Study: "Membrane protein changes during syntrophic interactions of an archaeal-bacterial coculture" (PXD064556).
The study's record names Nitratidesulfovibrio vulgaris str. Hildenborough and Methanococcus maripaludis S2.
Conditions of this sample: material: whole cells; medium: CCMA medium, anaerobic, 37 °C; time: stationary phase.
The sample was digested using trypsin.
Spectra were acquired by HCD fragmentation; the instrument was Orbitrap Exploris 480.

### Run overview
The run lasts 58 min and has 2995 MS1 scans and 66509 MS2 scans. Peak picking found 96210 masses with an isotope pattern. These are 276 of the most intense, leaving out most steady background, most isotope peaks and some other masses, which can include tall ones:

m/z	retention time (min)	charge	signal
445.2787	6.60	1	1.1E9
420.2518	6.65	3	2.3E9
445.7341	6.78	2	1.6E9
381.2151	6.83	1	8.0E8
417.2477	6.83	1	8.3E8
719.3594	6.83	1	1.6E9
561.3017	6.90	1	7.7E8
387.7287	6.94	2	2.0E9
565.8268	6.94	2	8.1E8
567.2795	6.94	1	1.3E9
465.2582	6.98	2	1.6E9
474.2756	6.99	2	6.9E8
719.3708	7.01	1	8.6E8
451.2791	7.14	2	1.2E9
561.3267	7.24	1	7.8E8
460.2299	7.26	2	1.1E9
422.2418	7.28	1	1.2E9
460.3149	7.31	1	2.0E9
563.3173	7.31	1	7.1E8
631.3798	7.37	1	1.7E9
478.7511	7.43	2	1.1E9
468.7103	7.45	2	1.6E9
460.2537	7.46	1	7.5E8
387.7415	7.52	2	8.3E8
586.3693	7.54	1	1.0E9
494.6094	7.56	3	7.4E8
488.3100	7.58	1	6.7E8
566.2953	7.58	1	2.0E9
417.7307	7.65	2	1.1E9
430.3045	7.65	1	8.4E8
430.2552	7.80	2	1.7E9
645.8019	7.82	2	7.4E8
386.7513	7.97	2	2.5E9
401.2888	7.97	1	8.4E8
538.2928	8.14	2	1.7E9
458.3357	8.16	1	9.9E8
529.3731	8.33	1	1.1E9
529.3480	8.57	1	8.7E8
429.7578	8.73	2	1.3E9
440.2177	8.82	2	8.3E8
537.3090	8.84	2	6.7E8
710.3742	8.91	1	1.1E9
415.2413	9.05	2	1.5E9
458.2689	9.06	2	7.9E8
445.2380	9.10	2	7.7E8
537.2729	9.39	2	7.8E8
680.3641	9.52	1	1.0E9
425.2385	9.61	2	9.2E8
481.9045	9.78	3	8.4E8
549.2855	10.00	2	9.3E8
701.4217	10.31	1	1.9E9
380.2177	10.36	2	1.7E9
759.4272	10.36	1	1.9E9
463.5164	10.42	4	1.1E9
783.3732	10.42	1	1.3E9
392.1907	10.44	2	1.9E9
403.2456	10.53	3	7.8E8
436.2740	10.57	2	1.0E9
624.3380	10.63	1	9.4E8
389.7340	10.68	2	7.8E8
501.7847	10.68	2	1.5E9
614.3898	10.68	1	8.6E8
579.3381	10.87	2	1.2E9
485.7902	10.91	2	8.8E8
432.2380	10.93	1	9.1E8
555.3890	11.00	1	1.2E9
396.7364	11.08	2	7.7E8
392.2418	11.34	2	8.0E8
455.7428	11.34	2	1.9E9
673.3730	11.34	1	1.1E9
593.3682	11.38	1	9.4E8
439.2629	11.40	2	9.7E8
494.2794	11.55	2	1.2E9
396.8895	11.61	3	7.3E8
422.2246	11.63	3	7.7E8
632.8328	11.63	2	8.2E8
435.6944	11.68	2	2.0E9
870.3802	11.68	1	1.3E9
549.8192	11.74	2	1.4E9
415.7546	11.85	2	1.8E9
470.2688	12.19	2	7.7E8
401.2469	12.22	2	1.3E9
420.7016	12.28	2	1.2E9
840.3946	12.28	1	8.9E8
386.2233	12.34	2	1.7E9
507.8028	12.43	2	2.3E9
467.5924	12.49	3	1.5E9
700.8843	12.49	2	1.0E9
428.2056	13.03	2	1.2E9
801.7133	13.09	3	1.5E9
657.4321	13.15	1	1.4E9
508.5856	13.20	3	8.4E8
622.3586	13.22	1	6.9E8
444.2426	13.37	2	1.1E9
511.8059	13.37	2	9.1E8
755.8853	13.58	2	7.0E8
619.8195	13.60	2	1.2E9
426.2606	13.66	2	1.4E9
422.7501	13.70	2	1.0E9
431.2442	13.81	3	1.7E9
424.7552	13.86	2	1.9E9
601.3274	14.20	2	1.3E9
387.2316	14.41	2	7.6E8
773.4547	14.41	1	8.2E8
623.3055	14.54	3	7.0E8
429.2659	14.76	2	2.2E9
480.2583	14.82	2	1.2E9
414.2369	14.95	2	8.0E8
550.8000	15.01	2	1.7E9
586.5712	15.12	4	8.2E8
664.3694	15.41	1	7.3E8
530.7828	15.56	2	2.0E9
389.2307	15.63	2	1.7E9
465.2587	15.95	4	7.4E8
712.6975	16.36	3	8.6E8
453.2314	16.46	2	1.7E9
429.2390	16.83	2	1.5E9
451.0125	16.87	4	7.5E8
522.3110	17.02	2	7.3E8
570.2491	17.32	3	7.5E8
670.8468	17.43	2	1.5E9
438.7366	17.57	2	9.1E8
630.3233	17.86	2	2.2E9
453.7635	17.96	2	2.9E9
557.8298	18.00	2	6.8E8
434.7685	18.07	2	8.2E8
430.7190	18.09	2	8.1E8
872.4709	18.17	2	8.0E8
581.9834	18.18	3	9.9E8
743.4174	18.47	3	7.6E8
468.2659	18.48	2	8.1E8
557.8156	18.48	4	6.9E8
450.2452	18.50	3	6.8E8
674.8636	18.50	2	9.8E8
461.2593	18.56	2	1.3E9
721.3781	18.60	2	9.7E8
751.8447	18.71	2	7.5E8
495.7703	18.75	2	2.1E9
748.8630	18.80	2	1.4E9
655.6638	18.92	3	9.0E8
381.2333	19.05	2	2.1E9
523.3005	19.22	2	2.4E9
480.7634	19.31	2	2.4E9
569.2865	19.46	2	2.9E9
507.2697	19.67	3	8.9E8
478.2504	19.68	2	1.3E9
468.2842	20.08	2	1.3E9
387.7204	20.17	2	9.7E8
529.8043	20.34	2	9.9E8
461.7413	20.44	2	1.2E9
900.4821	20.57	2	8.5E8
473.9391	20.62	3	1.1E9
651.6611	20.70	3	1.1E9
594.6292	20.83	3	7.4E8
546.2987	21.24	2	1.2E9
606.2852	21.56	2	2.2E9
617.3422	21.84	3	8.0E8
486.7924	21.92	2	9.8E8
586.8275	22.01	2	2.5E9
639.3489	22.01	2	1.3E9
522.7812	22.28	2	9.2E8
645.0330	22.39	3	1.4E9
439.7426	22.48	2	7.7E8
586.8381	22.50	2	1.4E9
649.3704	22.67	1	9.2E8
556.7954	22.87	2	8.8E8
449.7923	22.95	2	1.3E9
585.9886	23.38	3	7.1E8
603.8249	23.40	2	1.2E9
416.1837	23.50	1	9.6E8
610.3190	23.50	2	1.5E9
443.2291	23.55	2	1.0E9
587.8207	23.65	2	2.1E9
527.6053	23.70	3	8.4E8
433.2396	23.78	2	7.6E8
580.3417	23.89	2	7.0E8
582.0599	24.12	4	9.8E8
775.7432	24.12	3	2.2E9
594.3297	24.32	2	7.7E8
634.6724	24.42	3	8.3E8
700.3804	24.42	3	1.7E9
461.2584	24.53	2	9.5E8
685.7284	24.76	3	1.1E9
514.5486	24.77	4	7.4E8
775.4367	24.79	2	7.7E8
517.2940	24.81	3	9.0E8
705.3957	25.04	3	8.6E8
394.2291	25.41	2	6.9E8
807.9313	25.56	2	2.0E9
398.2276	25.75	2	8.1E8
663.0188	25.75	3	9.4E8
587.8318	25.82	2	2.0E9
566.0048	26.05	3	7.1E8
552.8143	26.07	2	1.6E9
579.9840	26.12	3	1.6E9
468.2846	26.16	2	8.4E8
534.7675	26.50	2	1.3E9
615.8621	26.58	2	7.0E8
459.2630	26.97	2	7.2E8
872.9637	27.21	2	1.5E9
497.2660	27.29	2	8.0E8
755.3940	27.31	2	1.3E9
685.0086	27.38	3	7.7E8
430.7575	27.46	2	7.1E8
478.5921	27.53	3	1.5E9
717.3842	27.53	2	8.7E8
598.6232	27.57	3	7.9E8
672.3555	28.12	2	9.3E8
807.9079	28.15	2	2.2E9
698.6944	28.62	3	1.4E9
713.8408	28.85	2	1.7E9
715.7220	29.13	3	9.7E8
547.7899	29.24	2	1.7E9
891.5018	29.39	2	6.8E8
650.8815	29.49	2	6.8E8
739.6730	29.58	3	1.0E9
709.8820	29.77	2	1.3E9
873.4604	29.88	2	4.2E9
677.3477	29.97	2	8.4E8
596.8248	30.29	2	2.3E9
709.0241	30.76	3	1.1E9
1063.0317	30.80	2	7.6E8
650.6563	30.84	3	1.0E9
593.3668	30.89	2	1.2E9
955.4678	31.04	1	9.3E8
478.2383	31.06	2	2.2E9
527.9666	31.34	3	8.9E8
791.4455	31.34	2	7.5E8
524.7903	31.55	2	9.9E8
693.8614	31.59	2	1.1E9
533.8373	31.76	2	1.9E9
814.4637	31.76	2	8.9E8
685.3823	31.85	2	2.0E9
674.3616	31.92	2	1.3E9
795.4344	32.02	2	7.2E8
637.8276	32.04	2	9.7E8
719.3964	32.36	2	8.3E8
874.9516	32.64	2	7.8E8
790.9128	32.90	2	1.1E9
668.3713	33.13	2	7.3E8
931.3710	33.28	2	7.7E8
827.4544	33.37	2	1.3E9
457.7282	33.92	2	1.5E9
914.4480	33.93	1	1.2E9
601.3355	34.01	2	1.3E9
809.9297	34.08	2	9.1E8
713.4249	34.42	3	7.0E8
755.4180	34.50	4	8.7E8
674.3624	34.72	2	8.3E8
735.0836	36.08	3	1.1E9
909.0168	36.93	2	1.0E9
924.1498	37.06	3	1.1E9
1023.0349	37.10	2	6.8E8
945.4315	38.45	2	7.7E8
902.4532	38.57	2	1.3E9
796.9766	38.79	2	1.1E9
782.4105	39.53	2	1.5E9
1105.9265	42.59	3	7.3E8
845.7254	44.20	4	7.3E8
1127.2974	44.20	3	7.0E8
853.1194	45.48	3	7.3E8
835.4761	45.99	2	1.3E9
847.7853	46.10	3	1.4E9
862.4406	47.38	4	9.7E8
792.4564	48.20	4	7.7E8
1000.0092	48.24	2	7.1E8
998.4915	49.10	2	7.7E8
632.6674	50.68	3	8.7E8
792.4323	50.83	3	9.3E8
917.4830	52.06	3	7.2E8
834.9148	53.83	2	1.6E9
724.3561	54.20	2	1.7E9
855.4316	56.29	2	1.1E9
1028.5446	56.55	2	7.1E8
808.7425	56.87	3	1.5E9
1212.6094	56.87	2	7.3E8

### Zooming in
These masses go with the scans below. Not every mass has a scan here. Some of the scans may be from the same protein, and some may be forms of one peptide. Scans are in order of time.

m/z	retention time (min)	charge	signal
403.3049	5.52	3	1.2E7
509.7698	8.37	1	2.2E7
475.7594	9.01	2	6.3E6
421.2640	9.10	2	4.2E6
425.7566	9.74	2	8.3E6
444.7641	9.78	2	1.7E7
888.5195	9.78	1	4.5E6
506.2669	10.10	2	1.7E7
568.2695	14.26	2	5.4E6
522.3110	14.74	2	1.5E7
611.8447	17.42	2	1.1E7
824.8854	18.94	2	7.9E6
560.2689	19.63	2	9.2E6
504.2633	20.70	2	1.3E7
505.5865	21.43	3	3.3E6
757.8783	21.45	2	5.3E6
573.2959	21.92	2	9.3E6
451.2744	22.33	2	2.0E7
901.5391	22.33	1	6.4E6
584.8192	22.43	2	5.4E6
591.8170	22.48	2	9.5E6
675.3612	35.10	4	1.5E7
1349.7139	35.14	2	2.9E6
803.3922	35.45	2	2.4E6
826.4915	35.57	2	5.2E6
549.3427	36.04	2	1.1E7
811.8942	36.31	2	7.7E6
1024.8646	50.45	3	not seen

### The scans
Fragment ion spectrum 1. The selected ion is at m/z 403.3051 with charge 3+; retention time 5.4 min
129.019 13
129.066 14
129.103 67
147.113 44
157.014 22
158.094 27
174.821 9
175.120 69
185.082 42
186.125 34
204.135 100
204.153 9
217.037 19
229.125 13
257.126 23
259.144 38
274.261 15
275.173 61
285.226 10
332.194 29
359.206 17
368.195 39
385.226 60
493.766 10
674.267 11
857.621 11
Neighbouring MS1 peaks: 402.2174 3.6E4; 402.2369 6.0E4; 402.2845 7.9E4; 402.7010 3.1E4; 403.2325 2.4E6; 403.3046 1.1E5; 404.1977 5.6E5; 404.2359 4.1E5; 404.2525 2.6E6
Proposed peptide: unidentified

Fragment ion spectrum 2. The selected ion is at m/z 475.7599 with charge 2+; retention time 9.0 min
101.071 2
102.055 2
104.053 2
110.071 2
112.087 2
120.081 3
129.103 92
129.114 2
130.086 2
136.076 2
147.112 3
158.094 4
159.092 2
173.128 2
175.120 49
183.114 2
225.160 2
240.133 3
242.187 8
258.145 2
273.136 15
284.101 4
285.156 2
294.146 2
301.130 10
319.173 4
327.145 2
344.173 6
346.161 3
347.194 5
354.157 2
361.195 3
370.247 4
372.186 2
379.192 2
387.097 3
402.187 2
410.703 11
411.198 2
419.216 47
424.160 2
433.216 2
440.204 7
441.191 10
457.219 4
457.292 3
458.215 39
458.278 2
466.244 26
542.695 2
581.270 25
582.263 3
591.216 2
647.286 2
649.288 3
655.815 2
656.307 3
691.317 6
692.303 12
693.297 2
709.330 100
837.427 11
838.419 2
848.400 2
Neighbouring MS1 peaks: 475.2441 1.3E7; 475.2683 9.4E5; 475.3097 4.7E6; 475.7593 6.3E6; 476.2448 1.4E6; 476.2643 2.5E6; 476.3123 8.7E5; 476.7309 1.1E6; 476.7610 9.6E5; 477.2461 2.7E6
Proposed peptide: IKQDFGSR - very high, 99%
Assignments: y1 at 175.120; y3 at 319.173; y4 at 466.244; y5 at 581.270; y6 at 709.330; y7 at 837.427; y7 2+ at 419.216; b2 at 242.187; b3 at 370.247; y1-NH3 at 158.094; y6-H2O at 691.317; y6-NH3 at 692.303; y6-H2O 2+ at 346.161; y7-NH3 2+ at 410.703; b2-NH3 at 225.160; immonium Q at 101.071; immonium R-NH3 at 112.087; immonium F at 120.081; immonium R at 129.114

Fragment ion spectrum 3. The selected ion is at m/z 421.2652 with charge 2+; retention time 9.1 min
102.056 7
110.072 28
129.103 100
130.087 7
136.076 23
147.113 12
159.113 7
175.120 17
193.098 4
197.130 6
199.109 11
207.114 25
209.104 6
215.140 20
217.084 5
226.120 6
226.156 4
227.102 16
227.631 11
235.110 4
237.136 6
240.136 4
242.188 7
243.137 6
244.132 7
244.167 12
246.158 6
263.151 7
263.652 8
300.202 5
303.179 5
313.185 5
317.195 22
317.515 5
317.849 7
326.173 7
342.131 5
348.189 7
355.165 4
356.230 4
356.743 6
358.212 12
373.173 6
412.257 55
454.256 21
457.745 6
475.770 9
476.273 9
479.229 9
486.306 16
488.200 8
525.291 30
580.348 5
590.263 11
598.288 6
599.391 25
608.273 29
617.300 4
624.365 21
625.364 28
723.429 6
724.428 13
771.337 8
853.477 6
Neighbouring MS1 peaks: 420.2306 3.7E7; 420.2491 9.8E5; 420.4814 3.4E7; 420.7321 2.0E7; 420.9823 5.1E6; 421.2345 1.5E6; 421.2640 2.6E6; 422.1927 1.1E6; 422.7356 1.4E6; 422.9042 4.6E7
Proposed peptide: ELLKNPK - high, 95%
Assignments: y1 at 147.113; y2 at 244.167; y3 at 358.212; y4 at 486.306; y5 at 599.391; y5 2+ at 300.202; y6 2+ at 356.743; b2 at 243.137; y1-H2O at 129.103; y1-NH3 at 130.087; y2-H2O at 226.156; b5-H2O at 580.348; a1 at 102.056; a2 at 215.140; parent-H2O 2+ at 412.257; int LKN at 356.230
Further peaks fit a co-eluting peptide: IKDEKDPEVVAHAAR, charge 4, m/z 420.23; its peaks: y1 at 175.120; b2 at 242.188; y2 at 246.158; y3 at 317.195; y4 at 454.256; y5 at 525.291; y6 at 624.365; y7 at 723.429

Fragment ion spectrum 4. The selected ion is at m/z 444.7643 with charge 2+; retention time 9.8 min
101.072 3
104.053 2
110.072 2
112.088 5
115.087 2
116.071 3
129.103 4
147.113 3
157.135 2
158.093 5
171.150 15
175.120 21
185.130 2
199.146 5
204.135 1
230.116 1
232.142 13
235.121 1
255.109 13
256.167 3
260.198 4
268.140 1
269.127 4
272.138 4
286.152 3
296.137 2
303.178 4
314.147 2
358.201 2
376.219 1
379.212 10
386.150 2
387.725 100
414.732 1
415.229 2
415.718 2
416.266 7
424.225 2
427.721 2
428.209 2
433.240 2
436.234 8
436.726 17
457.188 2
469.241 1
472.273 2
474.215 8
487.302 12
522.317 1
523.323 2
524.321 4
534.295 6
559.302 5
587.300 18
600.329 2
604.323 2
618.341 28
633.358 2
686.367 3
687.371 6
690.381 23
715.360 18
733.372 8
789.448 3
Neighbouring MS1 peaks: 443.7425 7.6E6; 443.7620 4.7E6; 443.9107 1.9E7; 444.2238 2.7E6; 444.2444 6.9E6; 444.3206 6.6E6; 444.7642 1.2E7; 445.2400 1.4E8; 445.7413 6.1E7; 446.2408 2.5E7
Proposed peptide: VVGVTGTAGK - high, 90%
Assignments: y1 at 147.113; y2 at 204.135; y4 at 376.219; y5 at 433.240; y6 at 534.295; y7 at 633.358; y8 at 690.381; y9 at 789.448; b2 at 199.146; b3 at 256.167; y1-H2O at 129.103; y5-H2O at 415.229; a2 at 171.150

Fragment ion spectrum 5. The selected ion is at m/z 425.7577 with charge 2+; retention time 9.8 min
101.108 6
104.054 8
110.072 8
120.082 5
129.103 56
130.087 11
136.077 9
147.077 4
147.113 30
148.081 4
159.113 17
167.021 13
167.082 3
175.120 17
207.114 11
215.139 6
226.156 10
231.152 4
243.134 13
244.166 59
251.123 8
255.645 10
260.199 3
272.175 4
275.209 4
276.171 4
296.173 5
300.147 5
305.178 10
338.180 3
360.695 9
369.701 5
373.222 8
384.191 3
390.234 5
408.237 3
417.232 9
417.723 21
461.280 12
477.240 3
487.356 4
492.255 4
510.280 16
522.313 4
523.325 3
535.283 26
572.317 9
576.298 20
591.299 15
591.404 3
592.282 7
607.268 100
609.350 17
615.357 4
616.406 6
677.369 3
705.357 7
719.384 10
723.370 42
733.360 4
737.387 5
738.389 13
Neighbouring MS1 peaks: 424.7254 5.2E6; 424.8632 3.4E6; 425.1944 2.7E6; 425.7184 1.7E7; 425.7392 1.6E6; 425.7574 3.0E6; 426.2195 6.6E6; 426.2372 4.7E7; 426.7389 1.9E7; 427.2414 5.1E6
Proposed peptide: AYEIVKK - high, 85%
Assignments: y1 at 147.113; y2 at 275.209; y4 at 487.356; y5 at 616.406; y6 2+ at 390.234; b4 at 477.240; b5 at 576.298; y1-H2O at 129.103; y1-NH3 at 130.087; a2 at 207.114; immonium K at 101.108; immonium Y at 136.077
Further peaks fit a co-eluting peptide: IEVHTPR, charge 2, m/z 426.24; its peaks: y1 at 175.120; b2 at 243.134; y2 at 272.175; y3 at 373.222; y4 at 510.280; y5 at 609.350; b6 at 677.369; y6 at 738.389

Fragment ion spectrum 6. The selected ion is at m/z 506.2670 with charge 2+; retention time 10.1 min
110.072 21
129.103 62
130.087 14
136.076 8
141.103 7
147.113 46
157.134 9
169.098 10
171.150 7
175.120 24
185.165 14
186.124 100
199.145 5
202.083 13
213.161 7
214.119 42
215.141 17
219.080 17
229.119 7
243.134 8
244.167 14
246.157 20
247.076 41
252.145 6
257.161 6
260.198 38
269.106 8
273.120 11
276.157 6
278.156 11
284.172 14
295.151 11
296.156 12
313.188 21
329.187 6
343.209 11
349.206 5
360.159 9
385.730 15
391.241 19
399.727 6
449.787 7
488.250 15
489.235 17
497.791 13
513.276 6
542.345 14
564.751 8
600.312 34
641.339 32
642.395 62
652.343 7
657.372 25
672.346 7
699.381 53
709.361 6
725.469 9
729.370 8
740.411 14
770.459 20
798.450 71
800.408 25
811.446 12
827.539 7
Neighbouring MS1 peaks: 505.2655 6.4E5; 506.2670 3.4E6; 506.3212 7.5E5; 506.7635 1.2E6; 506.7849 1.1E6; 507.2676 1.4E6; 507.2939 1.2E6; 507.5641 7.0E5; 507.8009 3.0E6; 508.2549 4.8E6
Proposed peptide: KEFESLMK - very low, 30%
Assignments: y1 at 147.113; y2 at 278.156; y3 at 391.241; y1-H2O at 129.103; y1-NH3 at 130.087; y5-H2O 2+ at 295.151

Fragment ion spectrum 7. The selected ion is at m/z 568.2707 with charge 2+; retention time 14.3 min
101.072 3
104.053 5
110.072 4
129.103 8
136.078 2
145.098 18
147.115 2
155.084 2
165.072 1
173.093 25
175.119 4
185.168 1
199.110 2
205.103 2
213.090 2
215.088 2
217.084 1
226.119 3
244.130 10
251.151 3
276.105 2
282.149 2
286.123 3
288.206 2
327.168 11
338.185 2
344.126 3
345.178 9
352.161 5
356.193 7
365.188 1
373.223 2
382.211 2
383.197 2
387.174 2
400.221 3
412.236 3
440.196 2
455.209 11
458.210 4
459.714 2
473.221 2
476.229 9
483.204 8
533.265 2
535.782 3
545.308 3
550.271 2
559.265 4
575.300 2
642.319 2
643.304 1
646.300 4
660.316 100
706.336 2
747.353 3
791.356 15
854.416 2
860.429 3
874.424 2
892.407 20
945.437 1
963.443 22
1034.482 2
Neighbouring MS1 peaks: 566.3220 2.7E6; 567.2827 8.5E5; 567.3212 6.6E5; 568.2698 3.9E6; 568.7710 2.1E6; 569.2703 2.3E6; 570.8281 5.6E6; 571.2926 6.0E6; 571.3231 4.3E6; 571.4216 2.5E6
Proposed peptide: M[+15.9949]QLTPNEMR - high, 90%
Assignments: y1 at 175.119; y5 at 646.300; y6 at 747.353; y7 at 860.429; b2 at 276.105; parent-H2O 2+ at 559.265; immonium Q at 101.072; immonium M at 104.053

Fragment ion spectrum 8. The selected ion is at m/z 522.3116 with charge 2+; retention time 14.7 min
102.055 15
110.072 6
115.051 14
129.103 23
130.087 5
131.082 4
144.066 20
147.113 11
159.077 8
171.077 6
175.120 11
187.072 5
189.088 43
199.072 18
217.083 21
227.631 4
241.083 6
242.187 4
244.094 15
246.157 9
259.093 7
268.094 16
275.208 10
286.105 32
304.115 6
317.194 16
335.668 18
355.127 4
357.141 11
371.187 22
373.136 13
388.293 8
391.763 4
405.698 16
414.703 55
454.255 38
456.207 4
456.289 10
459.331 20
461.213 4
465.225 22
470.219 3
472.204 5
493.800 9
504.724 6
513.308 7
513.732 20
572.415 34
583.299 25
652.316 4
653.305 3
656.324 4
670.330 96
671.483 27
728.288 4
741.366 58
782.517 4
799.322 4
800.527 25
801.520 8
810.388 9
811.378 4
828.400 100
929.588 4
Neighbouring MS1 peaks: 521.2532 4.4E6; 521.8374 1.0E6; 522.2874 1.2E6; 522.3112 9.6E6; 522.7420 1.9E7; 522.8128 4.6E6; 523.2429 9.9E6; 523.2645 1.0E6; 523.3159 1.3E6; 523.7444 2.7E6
Proposed peptide: GGEEVLALKK - very high, 99%
Assignments: y1 at 147.113; y2 at 275.208; y3 at 388.293; y4 at 459.331; y5 at 572.415; y6 at 671.483; y7 at 800.527; y9 2+ at 493.800; b2 at 115.051; b3 at 244.094; b4 at 373.136; b5 at 472.204; b7 at 656.324; y1-H2O at 129.103; y1-NH3 at 130.087; y7-H2O at 782.517; y7-H2O 2+ at 391.763; b4-H2O at 355.127; parent-H2O 2+ at 513.308; immonium E at 102.055

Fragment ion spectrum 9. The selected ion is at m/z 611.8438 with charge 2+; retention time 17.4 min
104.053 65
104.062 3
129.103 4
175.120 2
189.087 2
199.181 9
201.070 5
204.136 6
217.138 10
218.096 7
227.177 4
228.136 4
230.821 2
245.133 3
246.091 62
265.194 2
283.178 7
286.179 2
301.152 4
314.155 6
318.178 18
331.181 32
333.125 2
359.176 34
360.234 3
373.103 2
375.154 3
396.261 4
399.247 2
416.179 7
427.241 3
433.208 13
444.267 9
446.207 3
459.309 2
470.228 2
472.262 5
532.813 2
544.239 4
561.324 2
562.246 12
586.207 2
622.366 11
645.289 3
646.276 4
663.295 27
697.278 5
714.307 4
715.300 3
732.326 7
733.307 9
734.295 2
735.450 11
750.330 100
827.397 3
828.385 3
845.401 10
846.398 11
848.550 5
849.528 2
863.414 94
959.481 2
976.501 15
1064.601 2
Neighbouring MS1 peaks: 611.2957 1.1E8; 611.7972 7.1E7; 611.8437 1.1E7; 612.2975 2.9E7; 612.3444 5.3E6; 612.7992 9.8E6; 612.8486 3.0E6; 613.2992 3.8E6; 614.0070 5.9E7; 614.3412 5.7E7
Proposed peptide: TGSELIYVGKR - high, 90%
Assignments: y1 at 175.120; y3 at 360.234; y4 at 459.309; y5 at 622.366; y6 at 735.450; y7 at 848.550; y9 at 1064.601; y9 2+ at 532.813; y10 2+ at 561.324; b4 at 375.154; b5-H2O at 470.228
Further peaks fit a co-eluting peptide: GGMILSTEDNGK, charge 2, m/z 611.30; its peaks: y2 at 204.136; b3 at 246.091; y3 at 318.178; b4 at 359.176; y4 at 433.208; b5 at 472.262; y5 at 562.246; y6 at 663.295; y7 at 750.330; y8 at 863.414; y9 at 976.501

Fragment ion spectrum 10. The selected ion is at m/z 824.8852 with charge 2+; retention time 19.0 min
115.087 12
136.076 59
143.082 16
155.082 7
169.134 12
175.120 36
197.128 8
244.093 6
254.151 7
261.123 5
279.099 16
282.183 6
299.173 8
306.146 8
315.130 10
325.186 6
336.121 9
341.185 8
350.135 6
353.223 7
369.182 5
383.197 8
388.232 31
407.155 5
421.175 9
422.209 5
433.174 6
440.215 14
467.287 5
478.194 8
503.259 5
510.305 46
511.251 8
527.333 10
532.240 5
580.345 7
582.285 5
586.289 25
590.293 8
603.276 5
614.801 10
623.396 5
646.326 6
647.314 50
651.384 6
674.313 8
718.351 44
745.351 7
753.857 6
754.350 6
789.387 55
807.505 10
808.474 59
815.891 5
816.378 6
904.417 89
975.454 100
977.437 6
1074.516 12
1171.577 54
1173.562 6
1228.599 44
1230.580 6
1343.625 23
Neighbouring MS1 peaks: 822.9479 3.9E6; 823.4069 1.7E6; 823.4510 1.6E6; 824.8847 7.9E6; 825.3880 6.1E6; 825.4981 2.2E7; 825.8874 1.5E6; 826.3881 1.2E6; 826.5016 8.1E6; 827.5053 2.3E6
Proposed peptide: AAYDGPVADAAGSDGGVR - very high, 99%
Assignments: y1 at 175.120; y4 at 388.232; y5 at 503.259; y6 at 590.293; y7 at 647.314; y8 at 718.351; y9 at 789.387; y10 at 904.417; y11 at 975.454; y12 at 1074.516; y13 at 1171.577; y13 2+ at 586.289; y14 at 1228.599; y14 2+ at 614.801; y15 at 1343.625; b2 at 143.082; b3 at 306.146; b4 at 421.175; b5 at 478.194; b7 at 674.313; b8 at 745.351; a2 at 115.087; a7 at 646.326; parent-NH3 2+ at 816.378; int GP at 155.082; int PV-CO at 169.134; int PV at 197.128; int GPV at 254.151; int YD at 279.099; int DAAG at 315.130; int GPVA at 325.186; int YDG at 336.121; int AYD at 350.135; int PVAD at 383.197; int AYDG at 407.155; int YDGP at 433.174; immonium Y at 136.076

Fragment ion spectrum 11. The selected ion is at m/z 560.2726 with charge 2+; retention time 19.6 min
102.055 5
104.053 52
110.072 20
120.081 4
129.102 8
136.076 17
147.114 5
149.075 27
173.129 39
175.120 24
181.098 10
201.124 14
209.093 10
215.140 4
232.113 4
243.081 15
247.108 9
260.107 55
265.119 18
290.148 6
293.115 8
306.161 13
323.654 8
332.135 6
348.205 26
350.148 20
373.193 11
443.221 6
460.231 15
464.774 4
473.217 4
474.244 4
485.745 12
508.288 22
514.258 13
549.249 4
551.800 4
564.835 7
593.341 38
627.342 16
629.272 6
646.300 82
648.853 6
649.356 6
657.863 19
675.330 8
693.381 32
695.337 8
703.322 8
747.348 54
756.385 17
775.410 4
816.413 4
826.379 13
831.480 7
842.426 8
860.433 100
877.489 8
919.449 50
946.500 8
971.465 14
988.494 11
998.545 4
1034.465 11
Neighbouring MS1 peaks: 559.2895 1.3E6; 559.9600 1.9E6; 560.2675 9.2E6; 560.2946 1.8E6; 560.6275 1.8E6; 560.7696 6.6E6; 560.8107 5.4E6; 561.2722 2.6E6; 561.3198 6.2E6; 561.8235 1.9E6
Relative to scan 7, this peptide measures about 16.00 Da lighter. Recurring here: that scan's y1, y5, y6 and y7. Shifted by that mass: scan 7's b2 to 260.107.
Proposed peptide: MQLTPNEMR - very high, 99%
Assignments: y1 at 175.120; y2 at 306.161; y4 at 549.249; y5 at 646.300; y5 2+ at 323.654; y6 at 747.348; y7 at 860.433; y8 at 988.494; b2 at 260.107; b3 at 373.193; b4 at 474.244; y5-NH3 at 629.272; y7-H2O at 842.426; y8-NH3 at 971.465; y8-H2O 2+ at 485.745; b2-NH3 at 243.081; a2 at 232.113; int LT at 215.140; immonium E at 102.055; immonium M at 104.053

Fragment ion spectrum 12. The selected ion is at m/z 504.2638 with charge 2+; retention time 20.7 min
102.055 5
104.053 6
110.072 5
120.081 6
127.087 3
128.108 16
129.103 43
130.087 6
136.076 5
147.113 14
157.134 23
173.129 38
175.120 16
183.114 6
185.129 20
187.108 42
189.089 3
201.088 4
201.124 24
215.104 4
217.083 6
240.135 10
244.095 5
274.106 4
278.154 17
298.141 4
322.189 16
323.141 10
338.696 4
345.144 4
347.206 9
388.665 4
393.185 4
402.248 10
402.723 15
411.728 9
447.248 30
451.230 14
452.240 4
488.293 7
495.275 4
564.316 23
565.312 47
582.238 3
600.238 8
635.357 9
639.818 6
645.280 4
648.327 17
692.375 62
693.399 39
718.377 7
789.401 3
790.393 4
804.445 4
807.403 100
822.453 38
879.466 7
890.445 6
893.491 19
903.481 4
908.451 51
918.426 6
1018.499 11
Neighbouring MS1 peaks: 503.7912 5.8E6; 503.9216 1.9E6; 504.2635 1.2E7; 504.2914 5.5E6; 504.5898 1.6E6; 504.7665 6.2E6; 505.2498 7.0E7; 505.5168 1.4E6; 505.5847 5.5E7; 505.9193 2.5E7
Proposed peptide: VTDGAIEFR - very high, 99%
Assignments: y1 at 175.120; y2 at 322.189; y3 at 451.230; y4 at 564.316; y5 at 635.357; y6 at 692.375; y7 at 807.403; y8 at 908.451; b2 at 201.124; y8-H2O at 890.445; b2-H2O at 183.114; b3-H2O at 298.141; a2 at 173.129; int DGA at 244.095; int TDG at 274.106; int TDGA at 345.144; immonium E at 102.055; immonium F at 120.081

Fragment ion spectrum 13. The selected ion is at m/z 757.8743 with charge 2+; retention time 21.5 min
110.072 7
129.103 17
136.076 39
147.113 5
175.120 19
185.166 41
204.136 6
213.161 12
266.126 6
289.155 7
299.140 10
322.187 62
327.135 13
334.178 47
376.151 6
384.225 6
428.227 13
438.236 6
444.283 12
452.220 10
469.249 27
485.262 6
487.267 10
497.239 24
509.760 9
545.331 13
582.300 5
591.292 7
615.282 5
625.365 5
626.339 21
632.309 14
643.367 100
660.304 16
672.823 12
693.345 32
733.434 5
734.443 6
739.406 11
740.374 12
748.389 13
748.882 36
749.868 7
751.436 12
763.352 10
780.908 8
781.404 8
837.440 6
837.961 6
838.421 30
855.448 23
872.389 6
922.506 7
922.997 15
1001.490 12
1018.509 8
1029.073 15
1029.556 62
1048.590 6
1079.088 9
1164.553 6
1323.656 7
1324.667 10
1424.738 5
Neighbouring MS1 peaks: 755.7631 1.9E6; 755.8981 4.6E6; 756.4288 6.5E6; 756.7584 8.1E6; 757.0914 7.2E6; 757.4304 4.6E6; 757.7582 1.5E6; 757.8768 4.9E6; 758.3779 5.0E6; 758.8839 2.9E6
Proposed peptide: GLYYYPDPTNRR - very high, 99%
Assignments: y1 at 175.120; y5 at 643.367; y7 at 855.448; y7 2+ at 428.227; y8 at 1018.509; y8 2+ at 509.760; y9 2+ at 591.292; y10 2+ at 672.823; b3 at 334.178; b4 at 497.239; b5 at 660.304; b7 at 872.389; y5-NH3 at 626.339; y7-H2O at 837.440; y7-NH3 at 838.421; y8-NH3 at 1001.490; y9-NH3 at 1164.553; a4 at 469.249; a5 at 632.309; int YY-CO at 299.140; int YY at 327.135; int YPD at 376.151; immonium Y at 136.076

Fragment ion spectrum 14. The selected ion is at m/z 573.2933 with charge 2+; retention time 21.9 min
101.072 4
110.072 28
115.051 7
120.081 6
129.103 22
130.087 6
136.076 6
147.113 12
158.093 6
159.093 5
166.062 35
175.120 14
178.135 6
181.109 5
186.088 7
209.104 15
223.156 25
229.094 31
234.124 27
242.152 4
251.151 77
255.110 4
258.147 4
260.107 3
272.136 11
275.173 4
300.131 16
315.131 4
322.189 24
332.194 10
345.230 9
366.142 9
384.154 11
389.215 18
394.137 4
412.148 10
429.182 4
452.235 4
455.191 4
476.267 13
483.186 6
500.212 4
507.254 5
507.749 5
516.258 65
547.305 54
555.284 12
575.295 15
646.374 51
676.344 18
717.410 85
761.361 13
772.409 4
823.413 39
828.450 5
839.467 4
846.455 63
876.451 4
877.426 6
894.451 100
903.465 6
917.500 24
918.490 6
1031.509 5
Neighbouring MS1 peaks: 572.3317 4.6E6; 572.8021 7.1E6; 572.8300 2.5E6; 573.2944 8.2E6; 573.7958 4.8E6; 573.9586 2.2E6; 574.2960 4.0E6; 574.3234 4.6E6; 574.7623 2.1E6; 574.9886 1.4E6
Proposed peptide: GGNAEAVAMGLR - very high, 99%
Assignments: y1 at 175.120; y3 at 345.230; y4 at 476.267; y5 at 547.305; y6 at 646.374; y7 at 717.410; y8 at 846.455; y9 at 917.500; b2 at 115.051; b3 at 229.094; b4 at 300.131; b6 at 500.212; y1-NH3 at 158.093; y8-H2O at 828.450; b5-NH3 at 412.148; b6-NH3 at 483.186; a4 at 272.136; int AVA at 242.152; int AMG at 260.107; int NAE at 315.131

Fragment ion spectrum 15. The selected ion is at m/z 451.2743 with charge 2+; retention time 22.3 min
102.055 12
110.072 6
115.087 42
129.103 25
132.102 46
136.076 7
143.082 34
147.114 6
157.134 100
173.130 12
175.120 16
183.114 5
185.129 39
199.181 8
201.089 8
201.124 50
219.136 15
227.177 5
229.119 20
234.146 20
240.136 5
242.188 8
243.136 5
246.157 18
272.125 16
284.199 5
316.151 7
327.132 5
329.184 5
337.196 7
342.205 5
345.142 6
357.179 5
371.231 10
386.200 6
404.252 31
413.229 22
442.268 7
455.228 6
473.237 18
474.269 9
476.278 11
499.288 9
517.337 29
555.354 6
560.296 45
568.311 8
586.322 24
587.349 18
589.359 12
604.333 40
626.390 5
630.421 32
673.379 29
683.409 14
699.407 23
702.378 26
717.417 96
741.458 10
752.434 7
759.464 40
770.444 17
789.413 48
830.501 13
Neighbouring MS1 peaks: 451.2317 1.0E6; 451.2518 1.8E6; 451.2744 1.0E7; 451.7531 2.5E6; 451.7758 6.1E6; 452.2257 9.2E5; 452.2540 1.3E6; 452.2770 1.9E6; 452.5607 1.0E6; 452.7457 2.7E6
Proposed peptide: ALLKEAGSL - high, 95%
Assignments: y1 at 132.102; y2 at 219.136; y6 at 604.333; y7 at 717.417; y8 at 830.501; b2 at 185.129; b5 at 555.354; b6 at 626.390; b7 at 683.409; b7 2+ at 342.205; b8 at 770.444; y2-H2O at 201.124; y4-H2O at 329.184; y6-H2O at 586.322; y7-H2O at 699.407; b8-H2O at 752.434; a2 at 157.134; parent-H2O 2+ at 442.268; int LL-CO at 199.181; int EA at 201.089; int LL at 227.177; int LK at 242.188; int EAGS at 345.142; int LKE at 371.231; immonium E at 102.055
Further peaks fit a co-eluting peptide: ISDILDAR, charge 2, m/z 451.75; its peaks: y1 at 175.120; y2 at 246.157; b3 at 316.151; y4 at 474.269; y5 at 587.349; y6 at 702.378; y7 at 789.413

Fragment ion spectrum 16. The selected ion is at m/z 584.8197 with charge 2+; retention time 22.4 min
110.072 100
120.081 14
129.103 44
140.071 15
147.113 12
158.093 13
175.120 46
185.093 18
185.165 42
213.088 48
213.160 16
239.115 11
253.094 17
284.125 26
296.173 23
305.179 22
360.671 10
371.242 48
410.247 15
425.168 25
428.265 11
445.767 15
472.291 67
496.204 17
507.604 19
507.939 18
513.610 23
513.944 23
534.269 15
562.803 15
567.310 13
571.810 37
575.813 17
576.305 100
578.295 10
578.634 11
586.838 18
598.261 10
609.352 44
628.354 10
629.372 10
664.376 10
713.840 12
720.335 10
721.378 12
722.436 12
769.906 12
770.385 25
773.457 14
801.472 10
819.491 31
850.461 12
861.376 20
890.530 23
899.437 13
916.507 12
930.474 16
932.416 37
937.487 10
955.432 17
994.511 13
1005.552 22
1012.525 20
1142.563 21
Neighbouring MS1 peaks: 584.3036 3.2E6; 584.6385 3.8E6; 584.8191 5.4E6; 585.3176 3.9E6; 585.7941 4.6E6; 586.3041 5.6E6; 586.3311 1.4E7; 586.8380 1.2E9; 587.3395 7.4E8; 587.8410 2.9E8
Proposed peptide: RLQFFSASGR - very high, 99%
Assignments: y1 at 175.120; y8 at 899.437; y9 at 1012.525; b7 at 850.461; b8 at 937.487; b9 at 994.511; y1-NH3 at 158.093; parent-H2O 2+ at 575.813; parent-NH3 2+ at 576.305; immonium F at 120.081

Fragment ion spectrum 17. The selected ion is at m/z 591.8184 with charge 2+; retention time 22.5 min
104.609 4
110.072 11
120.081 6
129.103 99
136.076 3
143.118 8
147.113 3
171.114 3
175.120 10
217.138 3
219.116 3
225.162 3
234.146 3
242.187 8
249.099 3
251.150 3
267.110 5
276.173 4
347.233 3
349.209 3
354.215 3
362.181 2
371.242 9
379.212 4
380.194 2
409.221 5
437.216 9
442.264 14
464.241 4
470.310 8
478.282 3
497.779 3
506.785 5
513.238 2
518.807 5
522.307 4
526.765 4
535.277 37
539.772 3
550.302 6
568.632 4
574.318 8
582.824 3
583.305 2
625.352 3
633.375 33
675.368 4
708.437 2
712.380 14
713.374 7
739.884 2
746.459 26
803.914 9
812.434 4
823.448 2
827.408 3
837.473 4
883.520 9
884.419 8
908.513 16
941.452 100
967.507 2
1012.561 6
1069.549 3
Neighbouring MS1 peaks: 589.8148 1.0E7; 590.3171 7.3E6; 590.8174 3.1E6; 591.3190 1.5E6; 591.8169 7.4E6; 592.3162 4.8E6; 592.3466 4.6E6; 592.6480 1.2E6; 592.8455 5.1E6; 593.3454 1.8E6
Proposed peptide: LKGGDSFVFGR - very high, 99%
Assignments: y1 at 175.120; y3 at 379.212; y4 at 478.282; y5 at 625.352; y6 at 712.380; y7 at 827.408; y9 at 941.452; y10 at 1069.549; y10 2+ at 535.277; b2 at 242.187; y3-NH3 at 362.181; y10-NH3 2+ at 526.765; b2-NH3 at 225.162; parent-NH3 2+ at 583.305; immonium F at 120.081
Further peaks fit a co-eluting peptide: GIEHLYVPVR, charge 2, m/z 591.84; its peaks: b2 at 171.114; y3 at 371.242; b4 at 437.216; y4 at 470.310; b5 at 550.302; y5 at 633.375; y6 at 746.459; b7 at 812.434; y7 at 883.520; y8 at 1012.561

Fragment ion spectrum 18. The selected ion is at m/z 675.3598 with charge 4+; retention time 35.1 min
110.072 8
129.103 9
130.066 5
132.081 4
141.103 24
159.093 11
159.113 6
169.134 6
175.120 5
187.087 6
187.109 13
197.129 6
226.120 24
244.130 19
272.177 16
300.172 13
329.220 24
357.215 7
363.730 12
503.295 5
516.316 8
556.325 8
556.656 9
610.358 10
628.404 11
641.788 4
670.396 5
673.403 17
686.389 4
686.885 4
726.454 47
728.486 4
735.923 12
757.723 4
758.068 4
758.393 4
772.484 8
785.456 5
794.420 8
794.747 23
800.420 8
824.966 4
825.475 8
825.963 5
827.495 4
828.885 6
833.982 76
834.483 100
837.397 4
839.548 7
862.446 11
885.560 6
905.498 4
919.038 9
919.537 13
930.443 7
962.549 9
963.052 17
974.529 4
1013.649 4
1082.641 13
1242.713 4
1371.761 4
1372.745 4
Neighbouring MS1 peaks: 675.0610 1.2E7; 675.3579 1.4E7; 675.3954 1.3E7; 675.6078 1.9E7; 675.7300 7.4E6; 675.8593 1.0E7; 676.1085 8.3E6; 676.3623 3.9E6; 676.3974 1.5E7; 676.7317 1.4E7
Proposed peptide: LWQADHAEVWDKHGWIPLEVIR - very high, 99%
Assignments: y1 at 175.120; y4 at 516.316; y6 at 726.454; y6 2+ at 363.730; y7 at 839.548; y9 at 1082.641; y10 2+ at 610.358; y13 2+ at 824.966; y16 2+ at 974.529; y19 3+ at 757.723; y20 3+ at 800.420; y21 3+ at 862.446; b2 at 300.172; b14 2+ at 837.397; b15 2+ at 930.443; b14-NH3 2+ at 828.885; a2 at 272.177; immonium H at 110.072; immonium W at 159.093
Further peaks fit a co-eluting peptide: VSGLPVVENDKLVGILTNR, charge 3, m/z 675.06; its peaks: b2 at 187.109; b3 at 244.130; b4 at 357.215; y4 at 503.295; y6 at 673.403; y8 at 885.560; y9 at 1013.649; y12 at 1371.761

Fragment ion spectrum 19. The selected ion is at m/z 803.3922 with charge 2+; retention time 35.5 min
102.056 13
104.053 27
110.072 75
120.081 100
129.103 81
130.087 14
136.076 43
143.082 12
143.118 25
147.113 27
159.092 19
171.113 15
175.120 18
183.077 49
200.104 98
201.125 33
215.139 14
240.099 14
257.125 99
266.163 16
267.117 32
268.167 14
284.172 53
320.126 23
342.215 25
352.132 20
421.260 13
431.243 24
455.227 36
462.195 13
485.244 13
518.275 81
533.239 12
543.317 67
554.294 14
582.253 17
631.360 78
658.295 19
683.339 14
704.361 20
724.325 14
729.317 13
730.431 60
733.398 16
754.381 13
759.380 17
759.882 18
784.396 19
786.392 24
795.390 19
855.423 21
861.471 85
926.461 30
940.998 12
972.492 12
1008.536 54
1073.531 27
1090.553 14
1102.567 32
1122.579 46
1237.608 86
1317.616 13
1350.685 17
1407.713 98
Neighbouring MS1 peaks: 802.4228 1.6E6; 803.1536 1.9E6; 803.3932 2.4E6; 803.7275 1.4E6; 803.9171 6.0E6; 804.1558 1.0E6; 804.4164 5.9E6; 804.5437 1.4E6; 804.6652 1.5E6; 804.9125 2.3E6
Proposed peptide: AAFGDAFATAEVHDAL - high, 90%
Assignments: y4 at 455.227; y5 at 554.294; y6 at 683.339; y7 at 754.381; y8 at 855.423; y9 at 926.461; y10 at 1073.531; b2 at 143.082; b5 at 462.195; b6 at 533.239; immonium E at 102.056; immonium H at 110.072; immonium F at 120.081
Further peaks fit a co-eluting peptide: AQGLDNFMVLSFHK, charge 2, m/z 803.91; its peaks: y1 at 147.113; b2 at 200.104; b3 at 257.125; y2 at 284.172; y3 at 431.243; y4 at 518.275; y5 at 631.360; y6 at 730.431; y7 at 861.471; y8 at 1008.536; y9 at 1122.579; y10 at 1237.608; y11 at 1350.685; y12 at 1407.713

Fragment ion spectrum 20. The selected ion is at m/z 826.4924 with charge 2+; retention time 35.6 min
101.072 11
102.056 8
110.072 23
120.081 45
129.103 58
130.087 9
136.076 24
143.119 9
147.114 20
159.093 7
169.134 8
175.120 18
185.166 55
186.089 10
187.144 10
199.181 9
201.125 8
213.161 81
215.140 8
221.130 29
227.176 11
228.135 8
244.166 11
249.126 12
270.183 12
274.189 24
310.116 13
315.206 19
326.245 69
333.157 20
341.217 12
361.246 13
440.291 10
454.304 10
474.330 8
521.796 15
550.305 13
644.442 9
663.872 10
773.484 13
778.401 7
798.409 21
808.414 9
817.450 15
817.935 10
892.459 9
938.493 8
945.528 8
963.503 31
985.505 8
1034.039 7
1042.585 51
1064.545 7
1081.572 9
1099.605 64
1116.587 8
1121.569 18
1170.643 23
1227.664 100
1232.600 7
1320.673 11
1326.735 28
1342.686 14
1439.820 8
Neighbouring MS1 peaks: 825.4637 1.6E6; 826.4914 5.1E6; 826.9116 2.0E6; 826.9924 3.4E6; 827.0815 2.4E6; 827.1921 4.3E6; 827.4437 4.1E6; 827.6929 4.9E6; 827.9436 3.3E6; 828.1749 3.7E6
Proposed peptide: VILVGAGPGDEGLITLK - very high, 99%
Assignments: y1 at 147.114; y3 at 361.246; y4 at 474.330; y6 at 644.442; y7 at 773.484; y9 at 945.528; y10 at 1042.585; y10 2+ at 521.796; y11 at 1099.605; y11 2+ at 550.305; y12 at 1170.643; y13 at 1227.664; y14 at 1326.735; y14 2+ at 663.872; y15 at 1439.820; b2 at 213.161; b3 at 326.245; y1-H2O at 129.103; y1-NH3 at 130.087; a2 at 185.166; int GAG at 186.089; int IT-CO at 187.144; int IL-CO at 199.181; int IT at 215.140; int IL at 227.176; int VGA at 228.135; int LVG at 270.183; immonium E at 102.056

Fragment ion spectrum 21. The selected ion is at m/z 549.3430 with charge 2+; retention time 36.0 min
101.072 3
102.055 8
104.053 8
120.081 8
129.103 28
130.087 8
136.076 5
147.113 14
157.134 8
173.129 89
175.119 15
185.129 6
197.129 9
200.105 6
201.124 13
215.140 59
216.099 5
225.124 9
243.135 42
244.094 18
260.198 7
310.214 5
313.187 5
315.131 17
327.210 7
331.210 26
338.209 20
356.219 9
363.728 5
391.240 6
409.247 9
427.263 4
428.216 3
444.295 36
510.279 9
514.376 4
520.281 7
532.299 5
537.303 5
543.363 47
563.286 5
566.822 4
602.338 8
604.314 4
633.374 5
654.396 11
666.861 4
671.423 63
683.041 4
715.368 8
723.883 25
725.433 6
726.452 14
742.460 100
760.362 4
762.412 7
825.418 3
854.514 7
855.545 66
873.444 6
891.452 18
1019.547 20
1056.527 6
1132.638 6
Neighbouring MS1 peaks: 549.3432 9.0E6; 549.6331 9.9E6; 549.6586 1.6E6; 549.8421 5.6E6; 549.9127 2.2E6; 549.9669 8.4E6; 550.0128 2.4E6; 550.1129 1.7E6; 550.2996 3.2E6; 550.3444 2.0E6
Proposed peptide: ELLAQVLGVR - very high, 99%
Assignments: y1 at 175.119; y3 at 331.210; y4 at 444.295; y5 at 543.363; y6 at 671.423; y7 at 742.460; y8 at 855.545; b2 at 243.135; b3 at 356.219; y6-NH3 at 654.396; y7-NH3 at 725.433; b2-H2O at 225.124; b3-H2O at 338.209; b4-H2O at 409.247; b5-H2O at 537.303; a1 at 102.055; a2 at 215.140; int LA-CO at 157.134; int LA at 185.129; int AQ at 200.105; int LAQ at 313.187; immonium Q at 101.072

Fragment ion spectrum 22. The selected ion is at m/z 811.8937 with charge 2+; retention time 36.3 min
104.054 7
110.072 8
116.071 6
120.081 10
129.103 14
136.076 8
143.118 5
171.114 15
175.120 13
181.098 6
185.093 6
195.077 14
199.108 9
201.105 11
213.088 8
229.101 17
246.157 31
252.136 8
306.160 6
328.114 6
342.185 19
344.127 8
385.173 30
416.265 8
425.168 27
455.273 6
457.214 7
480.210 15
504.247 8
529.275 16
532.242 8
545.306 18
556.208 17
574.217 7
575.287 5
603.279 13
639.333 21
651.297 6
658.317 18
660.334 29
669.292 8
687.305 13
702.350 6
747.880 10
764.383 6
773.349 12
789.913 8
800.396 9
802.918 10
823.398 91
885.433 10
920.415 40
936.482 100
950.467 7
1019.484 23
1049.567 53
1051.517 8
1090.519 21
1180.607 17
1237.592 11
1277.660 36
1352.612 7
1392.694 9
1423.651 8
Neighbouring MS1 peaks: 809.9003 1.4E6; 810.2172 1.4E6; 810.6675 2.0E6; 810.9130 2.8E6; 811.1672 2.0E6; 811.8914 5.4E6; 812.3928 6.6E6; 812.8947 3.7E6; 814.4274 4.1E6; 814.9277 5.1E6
Proposed peptide: ETDPMLLYDEAVAR - very high, 99%
Assignments: y1 at 175.120; y2 at 246.157; y4 at 416.265; y5 at 545.306; y6 at 660.334; y7 at 823.398; y8 at 936.482; y9 at 1049.567; y10 at 1180.607; y11 at 1277.660; y11 2+ at 639.333; y12 at 1392.694; b5 at 574.217; b6 at 687.305; b7 at 800.396; b2-H2O at 213.088; b3-H2O at 328.114; b4-H2O at 425.168; b5-H2O at 556.208; b6-H2O at 669.292; int AV-CO at 143.118; int AV at 171.114; int PM-CO at 201.105; int PM at 229.101; int PML at 342.185; int DPM at 344.127; int PMLL at 455.273; int DPML at 457.214; immonium M at 104.054; immonium Y at 136.076

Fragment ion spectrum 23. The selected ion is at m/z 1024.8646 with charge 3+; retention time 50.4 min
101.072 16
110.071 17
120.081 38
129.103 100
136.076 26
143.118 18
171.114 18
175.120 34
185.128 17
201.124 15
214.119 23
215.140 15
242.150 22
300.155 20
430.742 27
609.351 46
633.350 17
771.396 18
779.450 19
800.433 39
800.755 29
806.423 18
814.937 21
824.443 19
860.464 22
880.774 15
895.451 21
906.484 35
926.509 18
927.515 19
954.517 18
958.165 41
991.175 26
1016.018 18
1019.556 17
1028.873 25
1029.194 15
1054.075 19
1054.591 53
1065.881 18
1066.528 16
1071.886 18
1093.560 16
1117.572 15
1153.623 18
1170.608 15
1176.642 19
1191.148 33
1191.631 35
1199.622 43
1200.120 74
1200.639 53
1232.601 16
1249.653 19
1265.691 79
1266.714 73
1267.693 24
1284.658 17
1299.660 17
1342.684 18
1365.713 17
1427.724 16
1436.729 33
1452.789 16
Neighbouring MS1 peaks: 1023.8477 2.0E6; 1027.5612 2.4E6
Proposed peptide: EGIEYEMIPGITSSISVPEIFGIPVTHR via the M+1 peak - high, 85%
Assignments: y1 at 175.120; y5 at 609.351; y7 at 779.450; y8 at 926.509; y11 at 1265.691; y11 2+ at 633.350; y20 2+ at 1054.075; b3 at 300.155; b11 at 1232.601; immonium H at 110.071; immonium F at 120.081; immonium Y at 136.076; y8 isotope at 927.515

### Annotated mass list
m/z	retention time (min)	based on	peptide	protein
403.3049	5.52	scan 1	unassigned	-
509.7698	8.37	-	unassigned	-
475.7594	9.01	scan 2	IKQDFGSR	Conserved hypothetical archeal protein (Q6LWK5)
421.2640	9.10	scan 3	ELLKNPK	cobA
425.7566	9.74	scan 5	AYEIVKK	Conserved hypothetical archeal protein (Q6LWK5)
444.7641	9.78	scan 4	VVGVTGTAGK	murF
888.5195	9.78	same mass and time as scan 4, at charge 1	VVGVTGTAGK	murF
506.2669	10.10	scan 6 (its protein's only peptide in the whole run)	KEFESLMK (only a guess)	wbpG, if the peptide is right (rests on one peptide)
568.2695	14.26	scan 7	M[+15.9949]QLTPNEMR	murF
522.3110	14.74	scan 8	GGEEVLALKK	cobA
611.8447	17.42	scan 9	TGSELIYVGKR	cobA
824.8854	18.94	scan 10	AAYDGPVADAAGSDGGVR	murF
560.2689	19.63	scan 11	MQLTPNEMR	murF
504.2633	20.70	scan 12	VTDGAIEFR	Uncharacterized protein (Q72F14)
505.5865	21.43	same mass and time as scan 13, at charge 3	GLYYYPDPTNRR	Uncharacterized protein (Q72F14)
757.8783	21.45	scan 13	GLYYYPDPTNRR	Uncharacterized protein (Q72F14)
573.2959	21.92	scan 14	GGNAEAVAMGLR	murF
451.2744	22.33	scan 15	ALLKEAGSL	Uncharacterized protein (Q72F14)
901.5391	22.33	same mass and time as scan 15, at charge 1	ALLKEAGSL	Uncharacterized protein (Q72F14)
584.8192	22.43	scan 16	RLQFFSASGR	murF
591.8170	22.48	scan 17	LKGGDSFVFGR	cobA
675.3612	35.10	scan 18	LWQADHAEVWDKHGWIPLEVIR	Uncharacterized protein (Q72F14)
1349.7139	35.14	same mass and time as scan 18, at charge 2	LWQADHAEVWDKHGWIPLEVIR	Uncharacterized protein (Q72F14)
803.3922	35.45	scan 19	AAFGDAFATAEVHDAL	murF
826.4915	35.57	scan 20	VILVGAGPGDEGLITLK	cobA
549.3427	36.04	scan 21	ELLAQVLGVR	murF
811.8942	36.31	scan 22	ETDPMLLYDEAVAR	Uncharacterized protein (Q72F14)
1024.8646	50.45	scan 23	EGIEYEMIPGITSSISVPEIFGIPVTHR via the M+1 peak	cobA

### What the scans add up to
- Scans 2 and 5: 2 peptides of Conserved hypothetical archeal protein (MMP1704, Q6LWK5, Methanococcus maripaludis). These scans cover residues 47-54 and 143-149 of its 151 residues.
- Scans 3, 8, 9, 17, 20 and 23: 6 peptides of uroporphyrinogen-III C-methyltransferase (cobA, Q6LYM4, Methanococcus maripaludis). These scans cover residues 3-19, 46-56, 84-132 and 181-187 of its 239 residues.
- Scans 4, 7, 10, 11, 14, 16, 19 and 21: 7 peptides of UDP-N-acetylmuramoyl-tripeptide--D-alanyl-D-alanine ligase (murF, Q728U4, Nitratidesulfovibrio vulgaris). These scans cover residues 1-9, 110-119, 124-133, 241-250, 256-273, 406-417 and 463-478 of its 478 residues.
- Scans 12, 13, 15, 18 and 22: 5 peptides of Uncharacterized protein (DVU_0401, Q72F14, Nitratidesulfovibrio vulgaris). These scans cover residues 101-112, 119-149 and 161-183 of its 183 residues.